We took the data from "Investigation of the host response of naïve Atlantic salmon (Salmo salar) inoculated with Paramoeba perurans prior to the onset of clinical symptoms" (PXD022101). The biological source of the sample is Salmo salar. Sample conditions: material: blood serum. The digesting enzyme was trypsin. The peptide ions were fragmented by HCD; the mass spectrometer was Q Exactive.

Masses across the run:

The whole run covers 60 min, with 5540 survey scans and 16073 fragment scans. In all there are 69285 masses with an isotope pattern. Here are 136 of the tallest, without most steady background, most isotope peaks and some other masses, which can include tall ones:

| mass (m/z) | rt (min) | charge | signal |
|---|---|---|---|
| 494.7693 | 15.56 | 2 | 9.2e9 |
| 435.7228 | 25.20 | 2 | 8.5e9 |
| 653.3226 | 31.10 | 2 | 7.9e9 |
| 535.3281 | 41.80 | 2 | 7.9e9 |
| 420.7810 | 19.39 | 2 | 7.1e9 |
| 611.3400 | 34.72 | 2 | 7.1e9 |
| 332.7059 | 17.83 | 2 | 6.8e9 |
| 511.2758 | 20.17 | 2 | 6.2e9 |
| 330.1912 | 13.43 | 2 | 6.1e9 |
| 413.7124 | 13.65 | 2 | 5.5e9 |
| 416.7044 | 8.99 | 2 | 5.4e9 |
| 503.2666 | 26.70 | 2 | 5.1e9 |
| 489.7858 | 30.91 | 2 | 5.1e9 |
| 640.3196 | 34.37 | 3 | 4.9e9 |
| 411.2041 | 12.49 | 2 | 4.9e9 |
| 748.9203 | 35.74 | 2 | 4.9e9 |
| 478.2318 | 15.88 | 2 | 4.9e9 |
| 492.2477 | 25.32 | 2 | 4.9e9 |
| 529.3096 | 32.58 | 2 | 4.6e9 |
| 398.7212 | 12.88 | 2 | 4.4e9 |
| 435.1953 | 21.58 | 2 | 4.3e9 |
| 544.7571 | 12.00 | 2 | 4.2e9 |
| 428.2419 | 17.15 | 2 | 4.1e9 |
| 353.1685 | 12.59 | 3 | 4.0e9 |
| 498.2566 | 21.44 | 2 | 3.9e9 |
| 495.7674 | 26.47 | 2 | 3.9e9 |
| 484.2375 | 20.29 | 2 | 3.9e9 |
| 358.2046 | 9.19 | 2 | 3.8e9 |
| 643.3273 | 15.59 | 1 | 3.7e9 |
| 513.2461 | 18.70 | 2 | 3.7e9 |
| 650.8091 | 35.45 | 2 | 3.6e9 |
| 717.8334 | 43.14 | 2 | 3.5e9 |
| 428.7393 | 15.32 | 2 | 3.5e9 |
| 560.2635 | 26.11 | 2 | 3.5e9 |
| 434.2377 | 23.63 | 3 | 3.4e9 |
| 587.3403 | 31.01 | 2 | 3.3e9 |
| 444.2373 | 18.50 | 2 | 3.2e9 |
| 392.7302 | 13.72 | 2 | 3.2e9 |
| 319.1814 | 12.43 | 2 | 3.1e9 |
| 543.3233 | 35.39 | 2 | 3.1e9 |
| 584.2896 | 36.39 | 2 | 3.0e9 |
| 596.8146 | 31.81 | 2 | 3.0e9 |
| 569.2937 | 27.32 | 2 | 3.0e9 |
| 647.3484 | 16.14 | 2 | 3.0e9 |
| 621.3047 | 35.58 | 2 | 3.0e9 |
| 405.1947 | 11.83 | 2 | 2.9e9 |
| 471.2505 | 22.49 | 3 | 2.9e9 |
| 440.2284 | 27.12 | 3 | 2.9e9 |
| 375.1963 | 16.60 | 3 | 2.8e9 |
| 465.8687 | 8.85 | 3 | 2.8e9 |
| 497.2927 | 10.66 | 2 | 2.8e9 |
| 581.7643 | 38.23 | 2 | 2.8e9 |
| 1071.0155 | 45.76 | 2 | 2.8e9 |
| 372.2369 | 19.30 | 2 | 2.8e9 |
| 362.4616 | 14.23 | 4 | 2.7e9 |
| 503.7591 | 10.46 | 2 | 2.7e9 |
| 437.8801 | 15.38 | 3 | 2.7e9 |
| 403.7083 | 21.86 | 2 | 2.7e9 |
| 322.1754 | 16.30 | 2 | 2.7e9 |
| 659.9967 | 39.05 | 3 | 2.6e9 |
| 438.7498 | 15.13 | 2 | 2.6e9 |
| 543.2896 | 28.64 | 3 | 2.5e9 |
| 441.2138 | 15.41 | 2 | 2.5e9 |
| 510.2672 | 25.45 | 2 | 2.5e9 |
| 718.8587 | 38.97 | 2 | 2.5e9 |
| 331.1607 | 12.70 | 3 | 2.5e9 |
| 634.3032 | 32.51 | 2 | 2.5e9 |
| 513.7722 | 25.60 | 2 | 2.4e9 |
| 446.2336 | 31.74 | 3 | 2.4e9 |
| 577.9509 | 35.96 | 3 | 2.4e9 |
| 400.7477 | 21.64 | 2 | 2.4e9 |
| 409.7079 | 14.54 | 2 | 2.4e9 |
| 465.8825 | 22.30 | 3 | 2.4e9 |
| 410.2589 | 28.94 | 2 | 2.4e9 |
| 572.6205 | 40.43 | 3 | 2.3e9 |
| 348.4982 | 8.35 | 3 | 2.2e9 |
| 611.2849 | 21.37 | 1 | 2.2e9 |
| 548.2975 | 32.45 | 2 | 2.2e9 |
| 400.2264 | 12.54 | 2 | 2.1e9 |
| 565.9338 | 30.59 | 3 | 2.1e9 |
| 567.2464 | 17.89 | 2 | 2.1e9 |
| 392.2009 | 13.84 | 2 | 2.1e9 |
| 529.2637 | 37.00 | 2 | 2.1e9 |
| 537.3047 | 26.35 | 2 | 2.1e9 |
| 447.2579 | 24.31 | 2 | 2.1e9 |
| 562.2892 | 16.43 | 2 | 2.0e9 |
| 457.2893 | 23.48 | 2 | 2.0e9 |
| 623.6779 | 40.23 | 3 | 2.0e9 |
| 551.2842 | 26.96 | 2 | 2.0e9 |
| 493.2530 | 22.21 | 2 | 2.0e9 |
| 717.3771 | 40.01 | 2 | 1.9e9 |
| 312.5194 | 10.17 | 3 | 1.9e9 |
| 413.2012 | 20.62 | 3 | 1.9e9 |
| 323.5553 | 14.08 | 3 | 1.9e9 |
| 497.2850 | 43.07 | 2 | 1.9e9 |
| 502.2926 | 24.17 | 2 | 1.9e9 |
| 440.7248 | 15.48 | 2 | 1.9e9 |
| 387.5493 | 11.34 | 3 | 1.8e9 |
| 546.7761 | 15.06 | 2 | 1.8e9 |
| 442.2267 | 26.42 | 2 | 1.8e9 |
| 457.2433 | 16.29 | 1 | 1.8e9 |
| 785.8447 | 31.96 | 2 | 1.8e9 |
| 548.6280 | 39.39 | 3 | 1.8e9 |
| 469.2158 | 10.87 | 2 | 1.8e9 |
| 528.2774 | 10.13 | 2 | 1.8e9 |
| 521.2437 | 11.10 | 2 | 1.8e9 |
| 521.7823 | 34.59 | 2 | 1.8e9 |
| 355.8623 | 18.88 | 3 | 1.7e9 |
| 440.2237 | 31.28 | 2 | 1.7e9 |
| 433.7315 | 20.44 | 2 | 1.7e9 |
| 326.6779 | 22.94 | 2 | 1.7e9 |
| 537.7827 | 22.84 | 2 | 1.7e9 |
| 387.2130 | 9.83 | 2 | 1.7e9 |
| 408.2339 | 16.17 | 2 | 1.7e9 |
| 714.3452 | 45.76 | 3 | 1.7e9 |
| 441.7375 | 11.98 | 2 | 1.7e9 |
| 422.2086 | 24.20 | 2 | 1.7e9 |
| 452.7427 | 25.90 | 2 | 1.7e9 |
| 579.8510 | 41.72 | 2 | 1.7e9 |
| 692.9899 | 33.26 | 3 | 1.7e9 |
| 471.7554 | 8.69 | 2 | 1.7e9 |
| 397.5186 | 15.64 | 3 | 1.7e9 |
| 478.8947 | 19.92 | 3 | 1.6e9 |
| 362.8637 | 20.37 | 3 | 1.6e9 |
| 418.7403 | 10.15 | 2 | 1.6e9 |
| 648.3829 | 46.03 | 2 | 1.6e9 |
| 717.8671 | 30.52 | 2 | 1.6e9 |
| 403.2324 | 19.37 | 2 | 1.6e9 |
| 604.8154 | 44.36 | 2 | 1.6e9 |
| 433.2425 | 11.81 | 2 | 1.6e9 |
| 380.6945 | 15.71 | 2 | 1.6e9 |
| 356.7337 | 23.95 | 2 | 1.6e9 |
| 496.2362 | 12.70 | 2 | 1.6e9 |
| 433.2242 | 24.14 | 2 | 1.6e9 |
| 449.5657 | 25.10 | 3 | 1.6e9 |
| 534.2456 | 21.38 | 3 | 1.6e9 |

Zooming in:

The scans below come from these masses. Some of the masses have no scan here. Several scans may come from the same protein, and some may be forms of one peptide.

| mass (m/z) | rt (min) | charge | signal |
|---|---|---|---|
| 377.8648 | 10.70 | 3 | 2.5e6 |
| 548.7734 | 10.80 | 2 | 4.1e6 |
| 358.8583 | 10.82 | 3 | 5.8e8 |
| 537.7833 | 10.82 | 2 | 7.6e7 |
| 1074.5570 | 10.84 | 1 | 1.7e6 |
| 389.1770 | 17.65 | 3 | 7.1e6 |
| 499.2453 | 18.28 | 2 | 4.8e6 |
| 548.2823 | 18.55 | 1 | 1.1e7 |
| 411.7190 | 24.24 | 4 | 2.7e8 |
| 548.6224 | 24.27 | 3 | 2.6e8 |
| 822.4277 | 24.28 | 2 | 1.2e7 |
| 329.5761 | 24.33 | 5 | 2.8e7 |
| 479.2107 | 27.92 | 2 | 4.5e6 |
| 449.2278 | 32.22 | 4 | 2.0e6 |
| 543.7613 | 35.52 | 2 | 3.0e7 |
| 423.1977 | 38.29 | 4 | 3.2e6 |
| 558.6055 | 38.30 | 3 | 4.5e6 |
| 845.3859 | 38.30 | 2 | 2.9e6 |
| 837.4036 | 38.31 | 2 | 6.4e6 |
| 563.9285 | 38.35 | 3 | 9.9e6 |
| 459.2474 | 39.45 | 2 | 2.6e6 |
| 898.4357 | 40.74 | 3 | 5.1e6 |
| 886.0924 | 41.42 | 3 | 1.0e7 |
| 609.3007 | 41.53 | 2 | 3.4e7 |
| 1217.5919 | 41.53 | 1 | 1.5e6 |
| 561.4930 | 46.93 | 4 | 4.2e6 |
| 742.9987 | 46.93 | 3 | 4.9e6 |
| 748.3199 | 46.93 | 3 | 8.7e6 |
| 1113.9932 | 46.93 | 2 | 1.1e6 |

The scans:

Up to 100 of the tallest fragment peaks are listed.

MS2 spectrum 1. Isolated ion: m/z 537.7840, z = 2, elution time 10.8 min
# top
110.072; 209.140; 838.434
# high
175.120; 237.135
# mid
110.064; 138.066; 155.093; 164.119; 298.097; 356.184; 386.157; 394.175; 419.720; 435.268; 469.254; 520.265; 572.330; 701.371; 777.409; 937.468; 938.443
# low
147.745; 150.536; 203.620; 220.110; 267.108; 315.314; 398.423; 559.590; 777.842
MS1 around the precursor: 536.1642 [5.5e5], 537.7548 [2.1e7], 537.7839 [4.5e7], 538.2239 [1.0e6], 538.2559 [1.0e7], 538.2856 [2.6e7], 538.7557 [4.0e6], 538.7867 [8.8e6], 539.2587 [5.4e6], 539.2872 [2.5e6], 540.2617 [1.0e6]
Matches:
#1 HVHEHLFR - 99%
Source protein: Alpha-1-antitrypsin homolog (LOC106608112, A0A1S3SAE4)
Annotated peaks:
110.072,imm(H)
175.120,y1
209.140,a2
237.135,b2
267.108,int(HE)
356.184,b3-H2O
419.720,y6(2+)
435.268,y3
469.254,y7(2+)
572.330,y4
701.371,y5
838.434,y6

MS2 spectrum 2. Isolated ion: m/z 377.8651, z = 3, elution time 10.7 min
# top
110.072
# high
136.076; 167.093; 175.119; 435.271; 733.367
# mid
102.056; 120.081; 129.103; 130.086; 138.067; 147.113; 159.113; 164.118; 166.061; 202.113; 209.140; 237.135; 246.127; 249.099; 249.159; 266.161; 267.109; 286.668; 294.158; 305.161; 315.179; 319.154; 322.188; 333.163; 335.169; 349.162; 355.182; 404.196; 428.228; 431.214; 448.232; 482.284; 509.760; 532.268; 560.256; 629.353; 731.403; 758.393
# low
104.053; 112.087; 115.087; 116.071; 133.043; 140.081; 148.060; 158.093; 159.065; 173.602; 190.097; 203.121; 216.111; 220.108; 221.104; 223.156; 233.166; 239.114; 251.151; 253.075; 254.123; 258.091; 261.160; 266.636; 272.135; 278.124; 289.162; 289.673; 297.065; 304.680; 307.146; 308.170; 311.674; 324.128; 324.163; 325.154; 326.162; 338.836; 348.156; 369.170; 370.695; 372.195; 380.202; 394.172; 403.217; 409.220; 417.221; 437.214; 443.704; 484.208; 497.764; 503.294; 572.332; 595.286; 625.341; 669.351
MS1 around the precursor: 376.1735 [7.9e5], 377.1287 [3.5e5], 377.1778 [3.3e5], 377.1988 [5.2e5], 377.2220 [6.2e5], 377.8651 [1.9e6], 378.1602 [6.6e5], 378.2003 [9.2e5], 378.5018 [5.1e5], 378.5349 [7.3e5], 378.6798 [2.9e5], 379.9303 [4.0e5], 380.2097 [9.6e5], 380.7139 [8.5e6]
Against scan 1, the neutral mass is about 57.02 Da heavier. Recurring here: that scan's b2, y1, y3 and y4. Shifted by that mass, divided by the ion's charge: scan 1's y6(2+) to 448.232, y7(2+) to 497.764.
Matches:
#1 HVH[Carbamidomethyl]EHLFR - 70%
#2 other - 30%
Source protein: Alpha-1-antitrypsin homolog (LOC106608112, A0A1S3SAE4), if the peptide is right
Annotated peaks:
102.056,imm(E)
110.072,imm(H)
112.087,imm(R-NH3)
120.081,imm(F)
158.093,y1-NH3
175.119,y1
209.140,a2
216.111,b3(2+)
237.135,b2
286.668,y4(2+)
305.161,y2-NH3
322.188,y2
349.162,b5(2+)
403.217,a3
431.214,b3
435.271,y3
448.232,y6(2+)
497.764,y7(2+)
560.256,b4
572.332,y4

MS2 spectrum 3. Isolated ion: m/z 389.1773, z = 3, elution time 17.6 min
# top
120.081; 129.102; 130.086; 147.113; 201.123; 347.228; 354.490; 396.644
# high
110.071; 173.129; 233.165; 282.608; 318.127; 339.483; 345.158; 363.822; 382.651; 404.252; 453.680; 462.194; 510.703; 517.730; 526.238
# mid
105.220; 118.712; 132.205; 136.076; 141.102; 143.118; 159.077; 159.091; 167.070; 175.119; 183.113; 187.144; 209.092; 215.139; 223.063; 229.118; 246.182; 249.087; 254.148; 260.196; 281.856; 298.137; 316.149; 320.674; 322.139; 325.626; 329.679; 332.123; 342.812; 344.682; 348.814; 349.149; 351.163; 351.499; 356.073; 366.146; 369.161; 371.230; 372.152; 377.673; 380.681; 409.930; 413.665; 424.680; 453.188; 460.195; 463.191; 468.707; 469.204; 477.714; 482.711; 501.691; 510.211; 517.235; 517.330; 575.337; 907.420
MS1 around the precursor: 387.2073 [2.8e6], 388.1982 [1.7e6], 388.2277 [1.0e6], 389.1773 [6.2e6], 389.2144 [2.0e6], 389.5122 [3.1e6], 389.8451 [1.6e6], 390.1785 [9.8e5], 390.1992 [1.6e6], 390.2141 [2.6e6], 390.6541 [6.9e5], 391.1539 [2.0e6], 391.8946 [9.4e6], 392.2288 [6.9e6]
Matches:
#1 NPAEAAAEINK and a calcium ion in place of two protons (+37.947 Da), position not fixed by the fragments - 30%
#2 other - 70%
Source protein: Alpha-1-antitrypsin homolog (LOC106608112, A0A1S3SAE4), if the peptide is right
Annotated peaks:
129.102,y1-H2O
130.086,y1-NH3
147.113,y1
351.163,y10(3+)
351.499,y10(3+) iso1
369.161,y7-NH3(2+)
377.673,y7(2+)
468.707,y9-H2O(2+)
469.204,y9-NH3(2+)
477.714,y9(2+)
517.235,y10-H2O(2+)
517.730,y10-NH3(2+)
526.238,y10(2+)

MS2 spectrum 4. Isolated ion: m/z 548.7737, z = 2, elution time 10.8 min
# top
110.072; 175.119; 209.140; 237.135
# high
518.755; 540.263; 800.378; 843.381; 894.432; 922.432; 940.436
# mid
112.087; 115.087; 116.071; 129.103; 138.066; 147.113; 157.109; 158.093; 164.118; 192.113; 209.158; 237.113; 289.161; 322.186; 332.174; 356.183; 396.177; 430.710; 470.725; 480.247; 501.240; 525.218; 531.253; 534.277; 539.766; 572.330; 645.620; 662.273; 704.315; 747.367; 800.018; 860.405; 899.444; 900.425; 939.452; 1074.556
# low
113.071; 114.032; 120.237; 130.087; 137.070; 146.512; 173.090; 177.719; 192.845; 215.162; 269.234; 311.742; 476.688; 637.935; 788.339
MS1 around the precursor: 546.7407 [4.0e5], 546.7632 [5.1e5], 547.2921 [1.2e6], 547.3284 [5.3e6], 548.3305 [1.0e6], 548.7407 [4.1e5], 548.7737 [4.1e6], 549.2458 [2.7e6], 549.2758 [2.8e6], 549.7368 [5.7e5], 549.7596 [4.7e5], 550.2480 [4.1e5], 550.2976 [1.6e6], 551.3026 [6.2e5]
Against scan 1, the neutral mass is about 21.98 Da heavier. The peaks in common include scan 1's b2, y1 and y4. Moved by the same mass, divided by the ion's charge: scan 1's y6 to 860.405, y6(2+) to 430.710, y7(2+) to 480.247.
Matches:
#1 HVHEHLFR plus a sodium ion in place of a proton (+21.982 Da), site not determined - 90%
Source protein: Alpha-1-antitrypsin homolog (LOC106608112, A0A1S3SAE4)
Annotated peaks:
110.072,imm(H)
112.087,imm(R-NH3)
157.109,y1-H2O
158.093,y1-NH3
175.119,y1
209.140,a2
237.135,b2
322.186,y2
356.183,b3-H2O
430.710,y6(2+)
480.247,y7(2+)
525.218,b4
539.766,p-H2O(2+)
540.263,p-NH3(2+)
572.330,y4
662.273,b5
843.381,y6-NH3
860.405,y6
894.432,a7
922.432,b7

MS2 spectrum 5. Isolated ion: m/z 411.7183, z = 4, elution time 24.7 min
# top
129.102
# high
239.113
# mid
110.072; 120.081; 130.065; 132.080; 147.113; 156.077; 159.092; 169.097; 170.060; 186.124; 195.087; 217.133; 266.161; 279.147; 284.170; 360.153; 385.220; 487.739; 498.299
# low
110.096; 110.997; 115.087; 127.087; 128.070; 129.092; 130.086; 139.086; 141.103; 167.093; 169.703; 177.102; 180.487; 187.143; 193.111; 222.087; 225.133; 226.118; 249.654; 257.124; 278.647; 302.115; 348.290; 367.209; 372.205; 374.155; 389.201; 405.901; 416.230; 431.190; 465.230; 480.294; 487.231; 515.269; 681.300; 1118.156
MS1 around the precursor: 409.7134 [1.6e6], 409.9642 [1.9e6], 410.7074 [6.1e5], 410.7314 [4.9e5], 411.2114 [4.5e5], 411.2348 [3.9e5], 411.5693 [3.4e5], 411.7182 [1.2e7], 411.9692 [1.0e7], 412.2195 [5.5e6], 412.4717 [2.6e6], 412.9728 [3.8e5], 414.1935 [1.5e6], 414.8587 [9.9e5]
Matches:
#1 GKWDKPFDATLTHK - 99%
Source protein: Alpha-1-antitrypsin homolog (LOC106608112, A0A1S3SAE4)
Annotated peaks:
110.072,imm(H)
120.081,imm(F)
129.102,y1-H2O
130.086,y1-NH3
147.113,y1
159.092,imm(W)
169.097,b2-NH3
186.124,b2
193.111,y3(2+)
249.654,y4(2+)
266.161,y2-H2O
284.170,y2
360.153,int(PFD)
367.209,y3-H2O
372.205,b3
385.220,y3
431.190,int(PFDA)
480.294,y4-H2O
487.231,b4
487.739,b8(2+)
498.299,y4
515.269,y9(2+)

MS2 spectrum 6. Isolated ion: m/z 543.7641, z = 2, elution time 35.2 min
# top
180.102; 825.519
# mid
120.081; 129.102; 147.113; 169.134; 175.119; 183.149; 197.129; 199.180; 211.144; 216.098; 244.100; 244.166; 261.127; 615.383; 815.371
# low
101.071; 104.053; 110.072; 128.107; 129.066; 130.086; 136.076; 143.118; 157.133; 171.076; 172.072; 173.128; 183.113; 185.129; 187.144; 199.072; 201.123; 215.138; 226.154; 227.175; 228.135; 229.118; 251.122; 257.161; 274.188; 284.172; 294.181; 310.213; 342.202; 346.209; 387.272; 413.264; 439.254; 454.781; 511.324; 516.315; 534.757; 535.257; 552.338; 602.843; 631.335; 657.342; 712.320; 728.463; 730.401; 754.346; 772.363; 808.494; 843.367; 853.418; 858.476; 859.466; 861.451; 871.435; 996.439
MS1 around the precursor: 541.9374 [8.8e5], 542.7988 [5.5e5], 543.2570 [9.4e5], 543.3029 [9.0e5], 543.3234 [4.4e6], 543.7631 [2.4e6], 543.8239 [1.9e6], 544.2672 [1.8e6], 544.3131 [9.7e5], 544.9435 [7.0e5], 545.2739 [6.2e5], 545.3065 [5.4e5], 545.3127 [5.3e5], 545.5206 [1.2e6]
Matches:
#1 TNVDIFMPK with a sodium ion in place of a proton (+21.982 Da) (unlocalised) - 40%
#2 other - 60%
Source protein: Alpha-1-antitrypsin homolog (LOC106608112, A0A1S3SAE4), if the peptide is right
Annotated peaks:
104.053,imm(M)
120.081,imm(F)
129.102,y1-H2O
130.086,y1-NH3
147.113,y1
199.072,b2-NH3
216.098,b2
226.154,y2-H2O
244.166,y2
534.757,p-H2O(2+)
535.257,p-NH3(2+)
712.320,b6
772.363,y6
815.371,a7
843.367,b7
853.418,y7-H2O
871.435,y7

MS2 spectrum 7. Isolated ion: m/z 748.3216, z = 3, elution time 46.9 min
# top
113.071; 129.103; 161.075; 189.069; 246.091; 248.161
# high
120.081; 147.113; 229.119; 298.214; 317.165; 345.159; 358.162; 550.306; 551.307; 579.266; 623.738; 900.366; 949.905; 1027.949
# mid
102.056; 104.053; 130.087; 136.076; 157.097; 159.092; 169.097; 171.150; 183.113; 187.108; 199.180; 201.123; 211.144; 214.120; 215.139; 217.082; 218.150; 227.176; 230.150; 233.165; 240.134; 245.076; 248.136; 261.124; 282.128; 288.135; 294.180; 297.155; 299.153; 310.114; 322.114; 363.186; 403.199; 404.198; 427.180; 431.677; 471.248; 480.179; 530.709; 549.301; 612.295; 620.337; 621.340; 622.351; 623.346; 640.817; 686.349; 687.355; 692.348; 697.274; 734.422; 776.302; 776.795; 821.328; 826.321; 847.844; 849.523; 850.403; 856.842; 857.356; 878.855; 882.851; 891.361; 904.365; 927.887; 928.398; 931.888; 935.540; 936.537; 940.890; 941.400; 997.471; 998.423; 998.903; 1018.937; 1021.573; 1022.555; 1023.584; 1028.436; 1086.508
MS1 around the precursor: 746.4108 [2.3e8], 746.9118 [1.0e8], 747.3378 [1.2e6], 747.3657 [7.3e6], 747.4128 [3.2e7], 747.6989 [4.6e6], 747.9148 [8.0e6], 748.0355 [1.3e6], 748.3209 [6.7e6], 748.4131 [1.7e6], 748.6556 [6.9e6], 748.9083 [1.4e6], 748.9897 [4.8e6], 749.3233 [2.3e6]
Matches:
#1 GMGVVSAFGDTADFSAISEDTK + a calcium ion in place of two protons (+37.947 Da) (site open) - 90%
Source protein: Alpha-1-antitrypsin homolog (LOC106608112, A0A1S3SAE4)
Annotated peaks:
102.056,imm(E)
104.053,imm(M)
120.081,imm(F)
129.103,y1-H2O
130.087,y1-NH3
147.113,y1
161.075,a2
189.069,b2
230.150,y2-H2O
246.091,b3
248.161,y2
288.135,int(MGV)
317.165,a4
345.159,b4
363.186,y3
579.266,y5
692.348,y6
821.328,y15(2+)
847.844,y16-H2O(2+)
850.403,y8
856.842,y16(2+)
891.361,y17-H2O(2+)
900.366,y17(2+)
940.890,y18-H2O(2+)
941.400,y18-NH3(2+)
949.905,y18(2+)
997.471,y9
1018.937,y20-H2O(2+)
1027.949,y20(2+)

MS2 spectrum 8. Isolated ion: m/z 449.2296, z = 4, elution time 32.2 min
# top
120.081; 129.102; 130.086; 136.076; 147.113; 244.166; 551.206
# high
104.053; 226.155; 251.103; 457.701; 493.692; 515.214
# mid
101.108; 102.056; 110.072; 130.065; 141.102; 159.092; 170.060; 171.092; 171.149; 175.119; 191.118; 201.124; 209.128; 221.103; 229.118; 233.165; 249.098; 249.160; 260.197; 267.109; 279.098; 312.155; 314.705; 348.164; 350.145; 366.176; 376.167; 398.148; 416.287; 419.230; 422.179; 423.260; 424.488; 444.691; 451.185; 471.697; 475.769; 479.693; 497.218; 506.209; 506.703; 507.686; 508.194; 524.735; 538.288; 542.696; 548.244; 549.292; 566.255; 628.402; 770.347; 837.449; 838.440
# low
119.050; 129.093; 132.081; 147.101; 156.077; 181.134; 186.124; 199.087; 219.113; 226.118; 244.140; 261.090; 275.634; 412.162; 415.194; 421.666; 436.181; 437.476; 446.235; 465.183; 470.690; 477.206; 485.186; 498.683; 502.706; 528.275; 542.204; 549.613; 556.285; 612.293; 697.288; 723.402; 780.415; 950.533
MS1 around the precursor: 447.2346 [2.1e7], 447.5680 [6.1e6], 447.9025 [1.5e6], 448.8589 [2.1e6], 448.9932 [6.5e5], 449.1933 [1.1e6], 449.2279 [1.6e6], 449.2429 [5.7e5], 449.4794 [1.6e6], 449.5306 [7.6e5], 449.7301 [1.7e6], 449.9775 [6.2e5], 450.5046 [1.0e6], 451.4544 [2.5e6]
Matches:
#1 MEHVEAFINK[Carbamidomethyl]DYLK - 75%
#2 other - 25%
Source protein: Alpha-1-antitrypsin homolog (LOC106608112, A0A1S3SAE4), if the peptide is right
Annotated peaks:
101.108,imm(K)
102.056,imm(E)
104.053,imm(M)
110.072,imm(H)
120.081,imm(F)
129.102,y1-H2O
130.086,y1-NH3
136.076,imm(Y)
147.113,y1
260.197,y2
261.090,b2
348.164,int(EHV-H2O)
366.176,int(EHV)
398.148,b3
415.194,int(NK[Carbamidomethyl]D)
419.230,y6(2+)
423.260,y3
475.769,y7(2+)
497.218,b4
528.275,int(INK[Carbamidomethyl]D)
538.288,y4
697.288,b6
723.402,y5
837.449,y6
950.533,y7

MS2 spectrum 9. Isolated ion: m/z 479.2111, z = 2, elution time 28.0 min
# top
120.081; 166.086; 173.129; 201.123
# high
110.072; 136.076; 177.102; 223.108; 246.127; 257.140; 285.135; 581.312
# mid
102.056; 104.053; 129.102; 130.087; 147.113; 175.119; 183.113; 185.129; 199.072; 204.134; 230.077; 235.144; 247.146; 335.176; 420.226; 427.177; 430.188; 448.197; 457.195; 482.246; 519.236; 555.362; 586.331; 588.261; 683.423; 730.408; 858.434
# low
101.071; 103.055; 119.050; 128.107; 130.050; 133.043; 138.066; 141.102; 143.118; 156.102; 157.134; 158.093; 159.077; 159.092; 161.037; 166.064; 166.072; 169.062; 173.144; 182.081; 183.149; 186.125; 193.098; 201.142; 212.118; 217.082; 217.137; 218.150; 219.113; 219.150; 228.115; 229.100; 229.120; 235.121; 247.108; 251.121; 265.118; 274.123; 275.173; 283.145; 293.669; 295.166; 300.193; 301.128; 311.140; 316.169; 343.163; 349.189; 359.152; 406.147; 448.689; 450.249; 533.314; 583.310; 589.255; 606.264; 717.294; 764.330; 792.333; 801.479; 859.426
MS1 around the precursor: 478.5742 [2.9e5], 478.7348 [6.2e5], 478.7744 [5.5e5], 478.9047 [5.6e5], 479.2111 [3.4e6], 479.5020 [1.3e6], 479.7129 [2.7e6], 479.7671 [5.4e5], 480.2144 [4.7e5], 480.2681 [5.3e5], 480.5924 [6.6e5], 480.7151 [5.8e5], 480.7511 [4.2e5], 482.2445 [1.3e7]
Matches:
#1 HFYASEGF - 90%
Source protein: Alpha-1-antitrypsin homolog (LOC106608112, A0A1S3SAE4)
Annotated peaks:
102.056,imm(E)
110.072,imm(H)
120.081,imm(F)
136.076,imm(Y)
159.077,int(AS)
166.086,y1
199.072,int(SE-H2O)
217.082,int(SE)
223.108,y2
257.140,a2
283.145,int(FY-CO)
285.135,b2
311.140,int(FY)
359.152,b6-H2O(2+)
430.188,b3-H2O
448.197,b3
519.236,b4
588.261,b5-H2O
606.264,b5
717.294,b6-H2O
792.333,b7

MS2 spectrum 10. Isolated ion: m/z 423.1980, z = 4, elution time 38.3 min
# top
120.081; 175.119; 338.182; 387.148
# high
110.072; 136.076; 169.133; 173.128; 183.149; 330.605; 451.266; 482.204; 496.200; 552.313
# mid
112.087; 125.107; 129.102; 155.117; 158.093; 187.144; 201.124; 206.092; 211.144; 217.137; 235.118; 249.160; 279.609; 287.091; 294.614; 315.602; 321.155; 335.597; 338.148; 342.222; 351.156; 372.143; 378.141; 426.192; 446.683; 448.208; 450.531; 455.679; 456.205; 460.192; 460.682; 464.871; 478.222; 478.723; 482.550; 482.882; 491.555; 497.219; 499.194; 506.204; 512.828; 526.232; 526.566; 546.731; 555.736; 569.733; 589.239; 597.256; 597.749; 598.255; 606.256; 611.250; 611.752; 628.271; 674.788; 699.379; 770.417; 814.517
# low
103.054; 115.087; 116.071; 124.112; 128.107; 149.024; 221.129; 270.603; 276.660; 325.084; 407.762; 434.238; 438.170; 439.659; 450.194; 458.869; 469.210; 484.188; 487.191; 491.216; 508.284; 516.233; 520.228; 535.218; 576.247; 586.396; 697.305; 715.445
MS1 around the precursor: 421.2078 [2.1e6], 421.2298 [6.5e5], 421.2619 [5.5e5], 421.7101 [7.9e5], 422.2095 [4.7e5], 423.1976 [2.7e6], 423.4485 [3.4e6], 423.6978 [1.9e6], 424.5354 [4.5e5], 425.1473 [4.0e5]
Matches:
#1 LSPHNADFAFTLYR with a calcium ion in place of two protons (+37.947 Da) (unlocalised) - 90%
Source protein: Alpha-1-antitrypsin homolog (LOC106608112, A0A1S3SAE4)
Annotated peaks:
110.072,imm(H)
112.087,imm(R-NH3)
120.081,imm(F)
136.076,imm(Y)
158.093,y1-NH3
173.128,a2
175.119,y1
201.124,b2
235.118,int(PH)
276.660,y4(2+)
321.155,y2-NH3
338.182,y2
378.141,b7-H2O(2+)
387.148,b7(2+)
434.238,y3-NH3
451.266,y3
460.682,b8(2+)
464.871,y11(3+)
487.191,b9-H2O(2+)
496.200,b9(2+)
497.219,y12(3+)
526.232,y13(3+)
526.566,y13(3+) iso1
552.313,y4
569.733,b10(2+)
611.250,b11-H2O(2+)
611.752,b11-H2O(2+) iso1
628.271,y10(2+)
699.379,y5
770.417,y6

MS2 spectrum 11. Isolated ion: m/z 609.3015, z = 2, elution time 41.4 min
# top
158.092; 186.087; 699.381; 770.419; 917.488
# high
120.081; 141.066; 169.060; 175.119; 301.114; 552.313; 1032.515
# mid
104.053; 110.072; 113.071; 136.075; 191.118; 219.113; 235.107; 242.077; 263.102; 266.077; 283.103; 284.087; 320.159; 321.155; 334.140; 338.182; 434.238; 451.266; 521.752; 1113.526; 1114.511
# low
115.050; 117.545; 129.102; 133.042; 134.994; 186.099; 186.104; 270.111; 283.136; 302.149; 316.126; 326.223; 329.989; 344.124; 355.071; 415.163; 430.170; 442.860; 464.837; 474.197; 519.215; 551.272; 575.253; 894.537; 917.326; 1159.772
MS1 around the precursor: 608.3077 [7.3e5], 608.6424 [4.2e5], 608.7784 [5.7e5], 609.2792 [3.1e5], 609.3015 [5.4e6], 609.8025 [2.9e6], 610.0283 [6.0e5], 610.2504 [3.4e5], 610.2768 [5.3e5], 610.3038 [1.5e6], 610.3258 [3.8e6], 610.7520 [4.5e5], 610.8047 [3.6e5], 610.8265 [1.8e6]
Compared with scan 10, the neutral mass is about 472.17 Da lighter. Recurring here: that scan's y1, y2, y3, y4, y5 and y6.
Matches:
#1 NADFAFTLYR - 99%
Source protein: Alpha-1-antitrypsin homolog (LOC106608112, A0A1S3SAE4)
Annotated peaks:
120.081,imm(F)
136.075,imm(Y)
158.092,a2
169.060,b2-NH3
175.119,y1
186.087,b2
191.118,int(FA-CO)
219.113,int(FA)
235.107,int(DF-CO)
263.102,int(DF)
283.103,b3-H2O
284.087,b3-NH3
301.114,b3
302.149,int(AFT-H2O)
320.159,int(AFT)
321.155,y2-NH3
334.140,int(ADF)
338.182,y2
430.170,b4-H2O
434.238,y3-NH3
451.266,y3
519.215,b5
552.313,y4
699.381,y5
770.419,y6
917.488,y7
1032.515,y8

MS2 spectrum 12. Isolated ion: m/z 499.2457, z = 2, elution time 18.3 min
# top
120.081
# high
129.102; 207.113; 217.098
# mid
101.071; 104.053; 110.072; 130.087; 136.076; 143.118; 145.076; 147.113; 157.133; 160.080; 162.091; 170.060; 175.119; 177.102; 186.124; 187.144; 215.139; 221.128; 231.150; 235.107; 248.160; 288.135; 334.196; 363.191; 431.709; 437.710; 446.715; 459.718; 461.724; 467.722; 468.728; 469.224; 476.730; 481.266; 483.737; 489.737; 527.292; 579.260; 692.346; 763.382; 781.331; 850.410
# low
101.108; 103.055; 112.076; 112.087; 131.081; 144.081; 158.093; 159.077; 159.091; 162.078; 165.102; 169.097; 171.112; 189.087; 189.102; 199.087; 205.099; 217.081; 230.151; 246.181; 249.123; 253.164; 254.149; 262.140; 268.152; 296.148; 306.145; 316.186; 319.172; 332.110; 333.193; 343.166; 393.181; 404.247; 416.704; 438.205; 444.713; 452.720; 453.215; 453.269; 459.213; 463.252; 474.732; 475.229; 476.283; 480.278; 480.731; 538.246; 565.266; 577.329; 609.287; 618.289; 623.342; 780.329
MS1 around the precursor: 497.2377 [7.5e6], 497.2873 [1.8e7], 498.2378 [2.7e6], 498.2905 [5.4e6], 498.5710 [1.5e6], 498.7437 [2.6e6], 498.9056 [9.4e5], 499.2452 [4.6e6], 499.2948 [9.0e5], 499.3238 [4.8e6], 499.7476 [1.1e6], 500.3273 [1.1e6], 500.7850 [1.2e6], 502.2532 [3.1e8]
Relative to scan 7, this peptide measures about 1245.47 Da lighter. Recurring here: scan 7's y1, y2, y3, y5, y6 and y8.
Matches:
#1 FSAISEDTK - 99%
Source protein: Alpha-1-antitrypsin homolog (LOC106608112, A0A1S3SAE4)
Annotated peaks:
101.108,imm(K)
120.081,imm(F)
129.102,y1-H2O
130.087,y1-NH3
147.113,y1
207.113,a2
217.098,b2-H2O
230.151,y2-H2O
235.107,b2
248.160,y2
288.135,b3-H2O
306.145,b3
332.110,int(SED)
363.191,y3
416.704,y8-H2O(2+)
579.260,y5
692.346,y6
763.382,y7
850.410,y8

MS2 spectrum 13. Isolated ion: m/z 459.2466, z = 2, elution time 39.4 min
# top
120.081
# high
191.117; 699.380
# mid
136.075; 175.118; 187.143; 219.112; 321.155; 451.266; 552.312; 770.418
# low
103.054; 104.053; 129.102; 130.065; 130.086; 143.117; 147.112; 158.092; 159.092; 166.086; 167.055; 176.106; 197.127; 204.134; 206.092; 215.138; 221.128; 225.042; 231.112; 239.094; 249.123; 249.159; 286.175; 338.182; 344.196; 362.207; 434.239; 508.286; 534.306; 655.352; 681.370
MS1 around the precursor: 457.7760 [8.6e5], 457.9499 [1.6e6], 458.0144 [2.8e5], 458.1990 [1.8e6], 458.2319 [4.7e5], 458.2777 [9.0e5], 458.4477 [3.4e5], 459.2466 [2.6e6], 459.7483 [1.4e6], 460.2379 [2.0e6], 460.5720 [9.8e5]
Compared with scan 11, the neutral mass is about 300.11 Da lighter. The peaks in common include that scan's y1, y2, y3, y4, y5 and y6. Shifted by that mass: that scan's b5 to 219.112 (b2 here).
Matches:
#1 FAFTLYR - 99%
Source protein: Alpha-1-antitrypsin homolog (LOC106608112, A0A1S3SAE4)
Annotated peaks:
120.081,imm(F)
136.075,imm(Y)
158.092,y1-NH3
175.118,y1
187.143,int(TL-CO)
191.117,a2
197.127,int(TL-H2O)
215.138,int(TL)
219.112,b2
221.128,int(FT-CO)
231.112,int(FT-H2O)
249.123,int(FT)
321.155,y2-NH3
338.182,y2
344.196,int(FTL-H2O)
362.207,int(FTL)
434.239,y3-NH3
451.266,y3
534.306,y4-H2O
552.312,y4
681.370,y5-H2O
699.380,y5
770.418,y6

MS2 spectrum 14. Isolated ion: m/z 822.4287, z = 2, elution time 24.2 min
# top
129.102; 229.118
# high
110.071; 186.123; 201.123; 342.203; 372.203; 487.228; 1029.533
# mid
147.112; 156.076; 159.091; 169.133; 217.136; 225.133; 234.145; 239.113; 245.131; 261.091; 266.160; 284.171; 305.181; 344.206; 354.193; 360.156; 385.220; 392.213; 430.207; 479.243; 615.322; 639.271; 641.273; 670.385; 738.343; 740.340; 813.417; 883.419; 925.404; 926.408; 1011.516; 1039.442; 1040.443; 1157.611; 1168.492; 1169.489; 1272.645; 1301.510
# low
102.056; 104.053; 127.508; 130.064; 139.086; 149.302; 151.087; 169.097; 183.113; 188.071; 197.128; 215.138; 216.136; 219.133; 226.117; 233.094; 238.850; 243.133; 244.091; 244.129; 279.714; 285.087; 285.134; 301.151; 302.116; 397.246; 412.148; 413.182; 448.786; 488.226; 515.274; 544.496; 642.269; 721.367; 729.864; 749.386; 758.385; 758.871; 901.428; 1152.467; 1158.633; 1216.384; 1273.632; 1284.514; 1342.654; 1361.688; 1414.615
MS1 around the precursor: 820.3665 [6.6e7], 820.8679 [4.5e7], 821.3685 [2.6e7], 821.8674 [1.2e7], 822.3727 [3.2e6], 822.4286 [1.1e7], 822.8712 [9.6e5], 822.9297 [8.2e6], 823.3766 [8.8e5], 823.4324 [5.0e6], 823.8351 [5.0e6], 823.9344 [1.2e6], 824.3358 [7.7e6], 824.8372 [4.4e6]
Same neutral mass as scan 5, at another charge and at about the same time. Shared peaks include that scan's b2, b3, b4, y1, y2, y3 and y9(2+).
Matches:
#1 GKWDKPFDATLTHK - 99%
Source protein: Alpha-1-antitrypsin homolog (LOC106608112, A0A1S3SAE4)
Annotated peaks:
110.071,imm(H)
129.102,y1-H2O
147.112,y1
159.091,imm(W)
169.097,b2-NH3
186.123,b2
266.160,y2-H2O
284.171,y2
344.206,a3
354.193,b3-H2O
360.156,int(PFD)
372.203,b3
385.220,y3
430.207,int(KWD)
487.228,b4
515.274,y9(2+)
615.322,b5
670.385,y6
721.367,y12-NH3(2+)
729.864,y12(2+)
749.386,b13(2+)
813.417,p-H2O(2+)
1011.516,y9-H2O
1029.533,y9
1157.611,y10
1272.645,y11
1342.654,b12-H2O

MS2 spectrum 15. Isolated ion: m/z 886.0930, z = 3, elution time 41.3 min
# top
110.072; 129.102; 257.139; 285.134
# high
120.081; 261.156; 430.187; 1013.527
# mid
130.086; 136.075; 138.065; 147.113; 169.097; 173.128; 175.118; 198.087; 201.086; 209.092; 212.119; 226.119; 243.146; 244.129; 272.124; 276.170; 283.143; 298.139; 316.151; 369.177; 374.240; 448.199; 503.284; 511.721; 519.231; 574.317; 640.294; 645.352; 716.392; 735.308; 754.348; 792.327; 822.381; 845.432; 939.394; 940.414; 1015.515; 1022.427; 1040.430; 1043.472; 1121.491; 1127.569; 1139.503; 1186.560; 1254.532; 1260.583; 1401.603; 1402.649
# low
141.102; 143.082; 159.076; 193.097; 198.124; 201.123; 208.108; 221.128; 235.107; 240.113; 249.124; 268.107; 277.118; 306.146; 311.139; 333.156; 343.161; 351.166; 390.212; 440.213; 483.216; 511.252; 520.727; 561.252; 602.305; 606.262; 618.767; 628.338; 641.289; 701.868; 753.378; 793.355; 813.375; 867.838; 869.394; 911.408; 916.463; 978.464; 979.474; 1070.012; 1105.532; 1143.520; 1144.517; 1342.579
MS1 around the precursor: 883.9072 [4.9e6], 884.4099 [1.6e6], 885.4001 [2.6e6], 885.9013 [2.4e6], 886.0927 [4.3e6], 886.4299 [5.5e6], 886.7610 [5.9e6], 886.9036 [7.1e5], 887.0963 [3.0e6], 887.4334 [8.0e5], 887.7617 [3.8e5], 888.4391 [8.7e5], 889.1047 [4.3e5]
Against scan 9, the neutral mass is about 1698.85 Da heavier. Shared peaks include that scan's b2, b3, b4, b5 and b7.
Matches:
#1 HFYASEGFTVDFKNPAEAAAEINK - 99%
Source protein: Alpha-1-antitrypsin homolog (LOC106608112, A0A1S3SAE4)
Annotated peaks:
110.072,imm(H)
120.081,imm(F)
129.102,y1-H2O
130.086,y1-NH3
136.075,imm(Y)
141.102,int(PA-CO)
143.082,int(AA)
147.113,y1
159.076,int(AS)
169.097,int(PA)
173.128,int(TV-CO)
201.086,int(AE)
201.123,int(TV)
221.128,int(FT-CO)
235.107,int(YA)
243.146,y2-H2O
244.129,y2-NH3
249.124,int(FT)
257.139,a2
261.156,y2
272.124,int(AEA)
276.170,int(FK)
283.143,int(FY-CO)
285.134,b2
298.139,int(PAE)
306.146,int(GFT)
311.139,int(FY)
316.151,int(TVD)
343.161,int(AEAA)
369.177,int(PAEA)
374.240,y3
390.212,int(FKN)
430.187,b3-H2O
440.213,int(PAEAA)
448.199,b3
503.284,y4
511.252,int(PAEAAA)
511.721,b9-H2O(2+)
519.231,b4
520.727,b9(2+)
561.252,b10-H2O(2+)
574.317,y5
606.262,b5
618.767,b11-H2O(2+)
628.338,y12(2+)
645.352,y6
701.868,y13(2+)
716.392,y7
735.308,b6
792.327,b7
813.375,b14-H2O(2+)
822.381,b14(2+)
845.432,y8
911.408,a8
916.463,y9
939.394,b8
1013.527,y10
1022.427,b9-H2O
1040.430,b9
1121.491,b10-H2O
1127.569,y11
1139.503,b10
1186.560,y22(2+)
1254.532,b11
1401.603,b12

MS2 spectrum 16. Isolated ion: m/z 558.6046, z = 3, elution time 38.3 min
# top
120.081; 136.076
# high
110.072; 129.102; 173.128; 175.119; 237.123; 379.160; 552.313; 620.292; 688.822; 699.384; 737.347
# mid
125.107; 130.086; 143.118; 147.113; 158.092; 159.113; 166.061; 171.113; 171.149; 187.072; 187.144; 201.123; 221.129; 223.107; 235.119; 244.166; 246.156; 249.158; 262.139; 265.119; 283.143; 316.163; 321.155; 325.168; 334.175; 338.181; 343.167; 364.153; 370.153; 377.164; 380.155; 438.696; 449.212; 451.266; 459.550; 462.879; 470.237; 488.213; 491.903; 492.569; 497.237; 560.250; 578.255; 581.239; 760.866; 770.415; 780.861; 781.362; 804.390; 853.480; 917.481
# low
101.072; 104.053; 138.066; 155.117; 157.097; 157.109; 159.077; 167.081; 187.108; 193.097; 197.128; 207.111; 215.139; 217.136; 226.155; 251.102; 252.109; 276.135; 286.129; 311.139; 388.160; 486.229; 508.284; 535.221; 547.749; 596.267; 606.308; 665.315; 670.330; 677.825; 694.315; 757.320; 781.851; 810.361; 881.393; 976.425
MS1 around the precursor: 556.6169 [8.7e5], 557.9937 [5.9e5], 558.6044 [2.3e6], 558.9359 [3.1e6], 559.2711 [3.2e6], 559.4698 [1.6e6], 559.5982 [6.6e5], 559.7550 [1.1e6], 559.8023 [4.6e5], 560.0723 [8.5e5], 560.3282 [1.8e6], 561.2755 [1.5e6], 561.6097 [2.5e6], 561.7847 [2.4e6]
Relative to scan 10, the neutral mass is about 15.97 Da lighter. Recurring here: scan 10's b2, y1, y2, y3, y4, y5 and y6. Moved by the same mass, divided by the ion's charge: that scan's b7(2+) to 379.160, b9(2+) to 488.213, y10(2+) to 620.292, y11(3+) to 459.550, y12(3+) to 491.903.
Matches:
#1 LSPHNADFAFTLYR and a sodium ion in place of a proton (+21.982 Da), position not fixed by the fragments - 90%
Source protein: Alpha-1-antitrypsin homolog (LOC106608112, A0A1S3SAE4)
Annotated peaks:
110.072,imm(H)
120.081,imm(F)
136.076,imm(Y)
157.109,y1-H2O
158.092,y1-NH3
173.128,a2
175.119,y1
187.144,int(TL-CO)
197.128,int(TL-H2O)
201.123,b2
215.139,int(TL)
235.119,int(PH)
252.109,int(HN)
321.155,y2-NH3
338.181,y2
379.160,b7(2+)
451.266,y3
459.550,y11(3+)
488.213,b9(2+)
491.903,y12(3+)
552.313,y4
620.292,y10(2+)
688.822,y11(2+)
699.384,y5
737.347,y12(2+)
757.320,b7
770.415,y6
780.861,y13(2+)
781.362,y13(2+) iso1
917.481,y7

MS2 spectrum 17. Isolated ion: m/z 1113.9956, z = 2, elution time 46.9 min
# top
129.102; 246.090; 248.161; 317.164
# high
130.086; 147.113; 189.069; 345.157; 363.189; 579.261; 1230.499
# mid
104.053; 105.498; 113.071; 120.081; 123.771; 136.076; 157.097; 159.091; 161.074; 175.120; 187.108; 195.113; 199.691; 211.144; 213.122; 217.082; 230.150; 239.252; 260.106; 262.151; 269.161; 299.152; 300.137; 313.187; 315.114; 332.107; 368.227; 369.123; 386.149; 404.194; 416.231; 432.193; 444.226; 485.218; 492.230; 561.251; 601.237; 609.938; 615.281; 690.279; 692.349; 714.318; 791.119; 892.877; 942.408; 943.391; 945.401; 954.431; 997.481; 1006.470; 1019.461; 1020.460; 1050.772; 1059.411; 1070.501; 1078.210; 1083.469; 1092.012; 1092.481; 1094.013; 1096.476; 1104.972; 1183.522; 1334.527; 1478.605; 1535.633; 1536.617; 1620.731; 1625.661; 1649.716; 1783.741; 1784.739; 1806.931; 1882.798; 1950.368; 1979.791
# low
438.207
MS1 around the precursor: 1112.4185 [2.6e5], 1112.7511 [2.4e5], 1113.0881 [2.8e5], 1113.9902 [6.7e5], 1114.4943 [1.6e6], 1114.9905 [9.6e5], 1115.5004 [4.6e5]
Relative to scan 7, the neutral mass is about 15.97 Da lighter. Recurring here: scan 7's b3, b4, y1, y2, y3, y5, y6 and y9.
Matches:
#1 GMGVVSAFGDTADFSAISEDTK with a sodium ion in place of a proton (+21.982 Da) (unlocalised) - 90%
Source protein: Alpha-1-antitrypsin homolog (LOC106608112, A0A1S3SAE4)
Annotated peaks:
104.053,imm(M)
120.081,imm(F)
129.102,y1-H2O
130.086,y1-NH3
147.113,y1
157.097,int(GV)
161.074,a2
187.108,int(VS)
189.069,b2
217.082,int(SE)
230.150,y2-H2O
246.090,b3
248.161,y2
317.164,a4
332.107,int(SED)
345.157,b4
363.189,y3
416.231,a5
444.226,b5
492.230,y4
561.251,y5-H2O
579.261,y5
692.349,y6
943.391,b10
997.481,y9
1104.972,p-H2O(2+)
1230.499,b13
1478.605,y14
1535.633,b16
1783.741,y17
1784.739,y17 iso1
1882.798,y18

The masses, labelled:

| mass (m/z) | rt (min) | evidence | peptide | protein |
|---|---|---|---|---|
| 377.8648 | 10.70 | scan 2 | HVH[Carbamidomethyl]EHLFR (uncertain) | Alpha-1-antitrypsin homolog (A0A1S3SAE4), if the peptide is right |
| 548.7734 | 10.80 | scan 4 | HVHEHLFR and a sodium ion in place of a proton (+21.982 Da), position not fixed by the fragments | Alpha-1-antitrypsin homolog (A0A1S3SAE4) |
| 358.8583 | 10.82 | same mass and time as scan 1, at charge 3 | HVHEHLFR | Alpha-1-antitrypsin homolog (A0A1S3SAE4) |
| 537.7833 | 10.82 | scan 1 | HVHEHLFR | Alpha-1-antitrypsin homolog (A0A1S3SAE4) |
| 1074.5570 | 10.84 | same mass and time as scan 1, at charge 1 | HVHEHLFR | Alpha-1-antitrypsin homolog (A0A1S3SAE4) |
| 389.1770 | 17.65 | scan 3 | NPAEAAAEINK and a calcium ion in place of two protons (+37.947 Da), position not fixed by the fragments (only a guess) | Alpha-1-antitrypsin homolog (A0A1S3SAE4), if the peptide is right |
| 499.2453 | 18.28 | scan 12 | FSAISEDTK | Alpha-1-antitrypsin homolog (A0A1S3SAE4) |
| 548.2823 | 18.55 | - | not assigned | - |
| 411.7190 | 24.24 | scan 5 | GKWDKPFDATLTHK | Alpha-1-antitrypsin homolog (A0A1S3SAE4) |
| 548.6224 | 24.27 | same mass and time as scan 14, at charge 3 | GKWDKPFDATLTHK | Alpha-1-antitrypsin homolog (A0A1S3SAE4) |
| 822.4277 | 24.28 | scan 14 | GKWDKPFDATLTHK | Alpha-1-antitrypsin homolog (A0A1S3SAE4) |
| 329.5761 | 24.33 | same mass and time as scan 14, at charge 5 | GKWDKPFDATLTHK | Alpha-1-antitrypsin homolog (A0A1S3SAE4) |
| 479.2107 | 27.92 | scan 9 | HFYASEGF | Alpha-1-antitrypsin homolog (A0A1S3SAE4) |
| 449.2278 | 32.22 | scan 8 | MEHVEAFINK[Carbamidomethyl]DYLK (uncertain) | Alpha-1-antitrypsin homolog (A0A1S3SAE4), if the peptide is right |
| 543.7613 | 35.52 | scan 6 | TNVDIFMPK with a sodium ion in place of a proton (+21.982 Da); the site is not settled (only a guess) | Alpha-1-antitrypsin homolog (A0A1S3SAE4), if the peptide is right |
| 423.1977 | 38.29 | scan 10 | LSPHNADFAFTLYR and a calcium ion in place of two protons (+37.947 Da), position not fixed by the fragments | Alpha-1-antitrypsin homolog (A0A1S3SAE4) |
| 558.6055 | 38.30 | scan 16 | LSPHNADFAFTLYR with a sodium ion in place of a proton (+21.982 Da); the site is not settled | Alpha-1-antitrypsin homolog (A0A1S3SAE4) |
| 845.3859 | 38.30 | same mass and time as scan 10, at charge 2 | LSPHNADFAFTLYR and a calcium ion in place of two protons (+37.947 Da), position not fixed by the fragments | Alpha-1-antitrypsin homolog (A0A1S3SAE4) |
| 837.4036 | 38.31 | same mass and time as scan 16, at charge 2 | LSPHNADFAFTLYR and a sodium ion in place of a proton (+21.982 Da), position not fixed by the fragments | Alpha-1-antitrypsin homolog (A0A1S3SAE4) |
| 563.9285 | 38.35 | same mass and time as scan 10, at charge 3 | LSPHNADFAFTLYR with a calcium ion in place of two protons (+37.947 Da) (unlocalised) | Alpha-1-antitrypsin homolog (A0A1S3SAE4) |
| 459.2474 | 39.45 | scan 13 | FAFTLYR | Alpha-1-antitrypsin homolog (A0A1S3SAE4) |
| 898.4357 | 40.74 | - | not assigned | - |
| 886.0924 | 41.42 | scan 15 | HFYASEGFTVDFKNPAEAAAEINK | Alpha-1-antitrypsin homolog (A0A1S3SAE4) |
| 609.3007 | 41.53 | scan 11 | NADFAFTLYR | Alpha-1-antitrypsin homolog (A0A1S3SAE4) |
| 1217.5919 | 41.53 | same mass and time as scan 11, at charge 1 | NADFAFTLYR | Alpha-1-antitrypsin homolog (A0A1S3SAE4) |
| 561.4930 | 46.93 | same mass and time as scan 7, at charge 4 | GMGVVSAFGDTADFSAISEDTK with a calcium ion in place of two protons (+37.947 Da) (unlocalised) | Alpha-1-antitrypsin homolog (A0A1S3SAE4) |
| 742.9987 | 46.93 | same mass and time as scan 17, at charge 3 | GMGVVSAFGDTADFSAISEDTK with a sodium ion in place of a proton (+21.982 Da) (unlocalised) | Alpha-1-antitrypsin homolog (A0A1S3SAE4) |
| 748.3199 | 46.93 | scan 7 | GMGVVSAFGDTADFSAISEDTK with a calcium ion in place of two protons (+37.947 Da); the site is not settled | Alpha-1-antitrypsin homolog (A0A1S3SAE4) |
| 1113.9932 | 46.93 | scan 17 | GMGVVSAFGDTADFSAISEDTK with a sodium ion in place of a proton (+21.982 Da); the site is not settled | Alpha-1-antitrypsin homolog (A0A1S3SAE4) |

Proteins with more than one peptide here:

- Scans 1, 4, 5, 7, 9, 10, 11, 12, 13, 14, 15, 16 and 17: 9 peptides of Alpha-1-antitrypsin homolog (LOC106608112, A0A1S3SAE4). These scans cover residues 59-72, 168-191, 224-237, 306-313 and 337-358 of its 426 residues. Scans 2, 3, 6 and 8 may belong here too.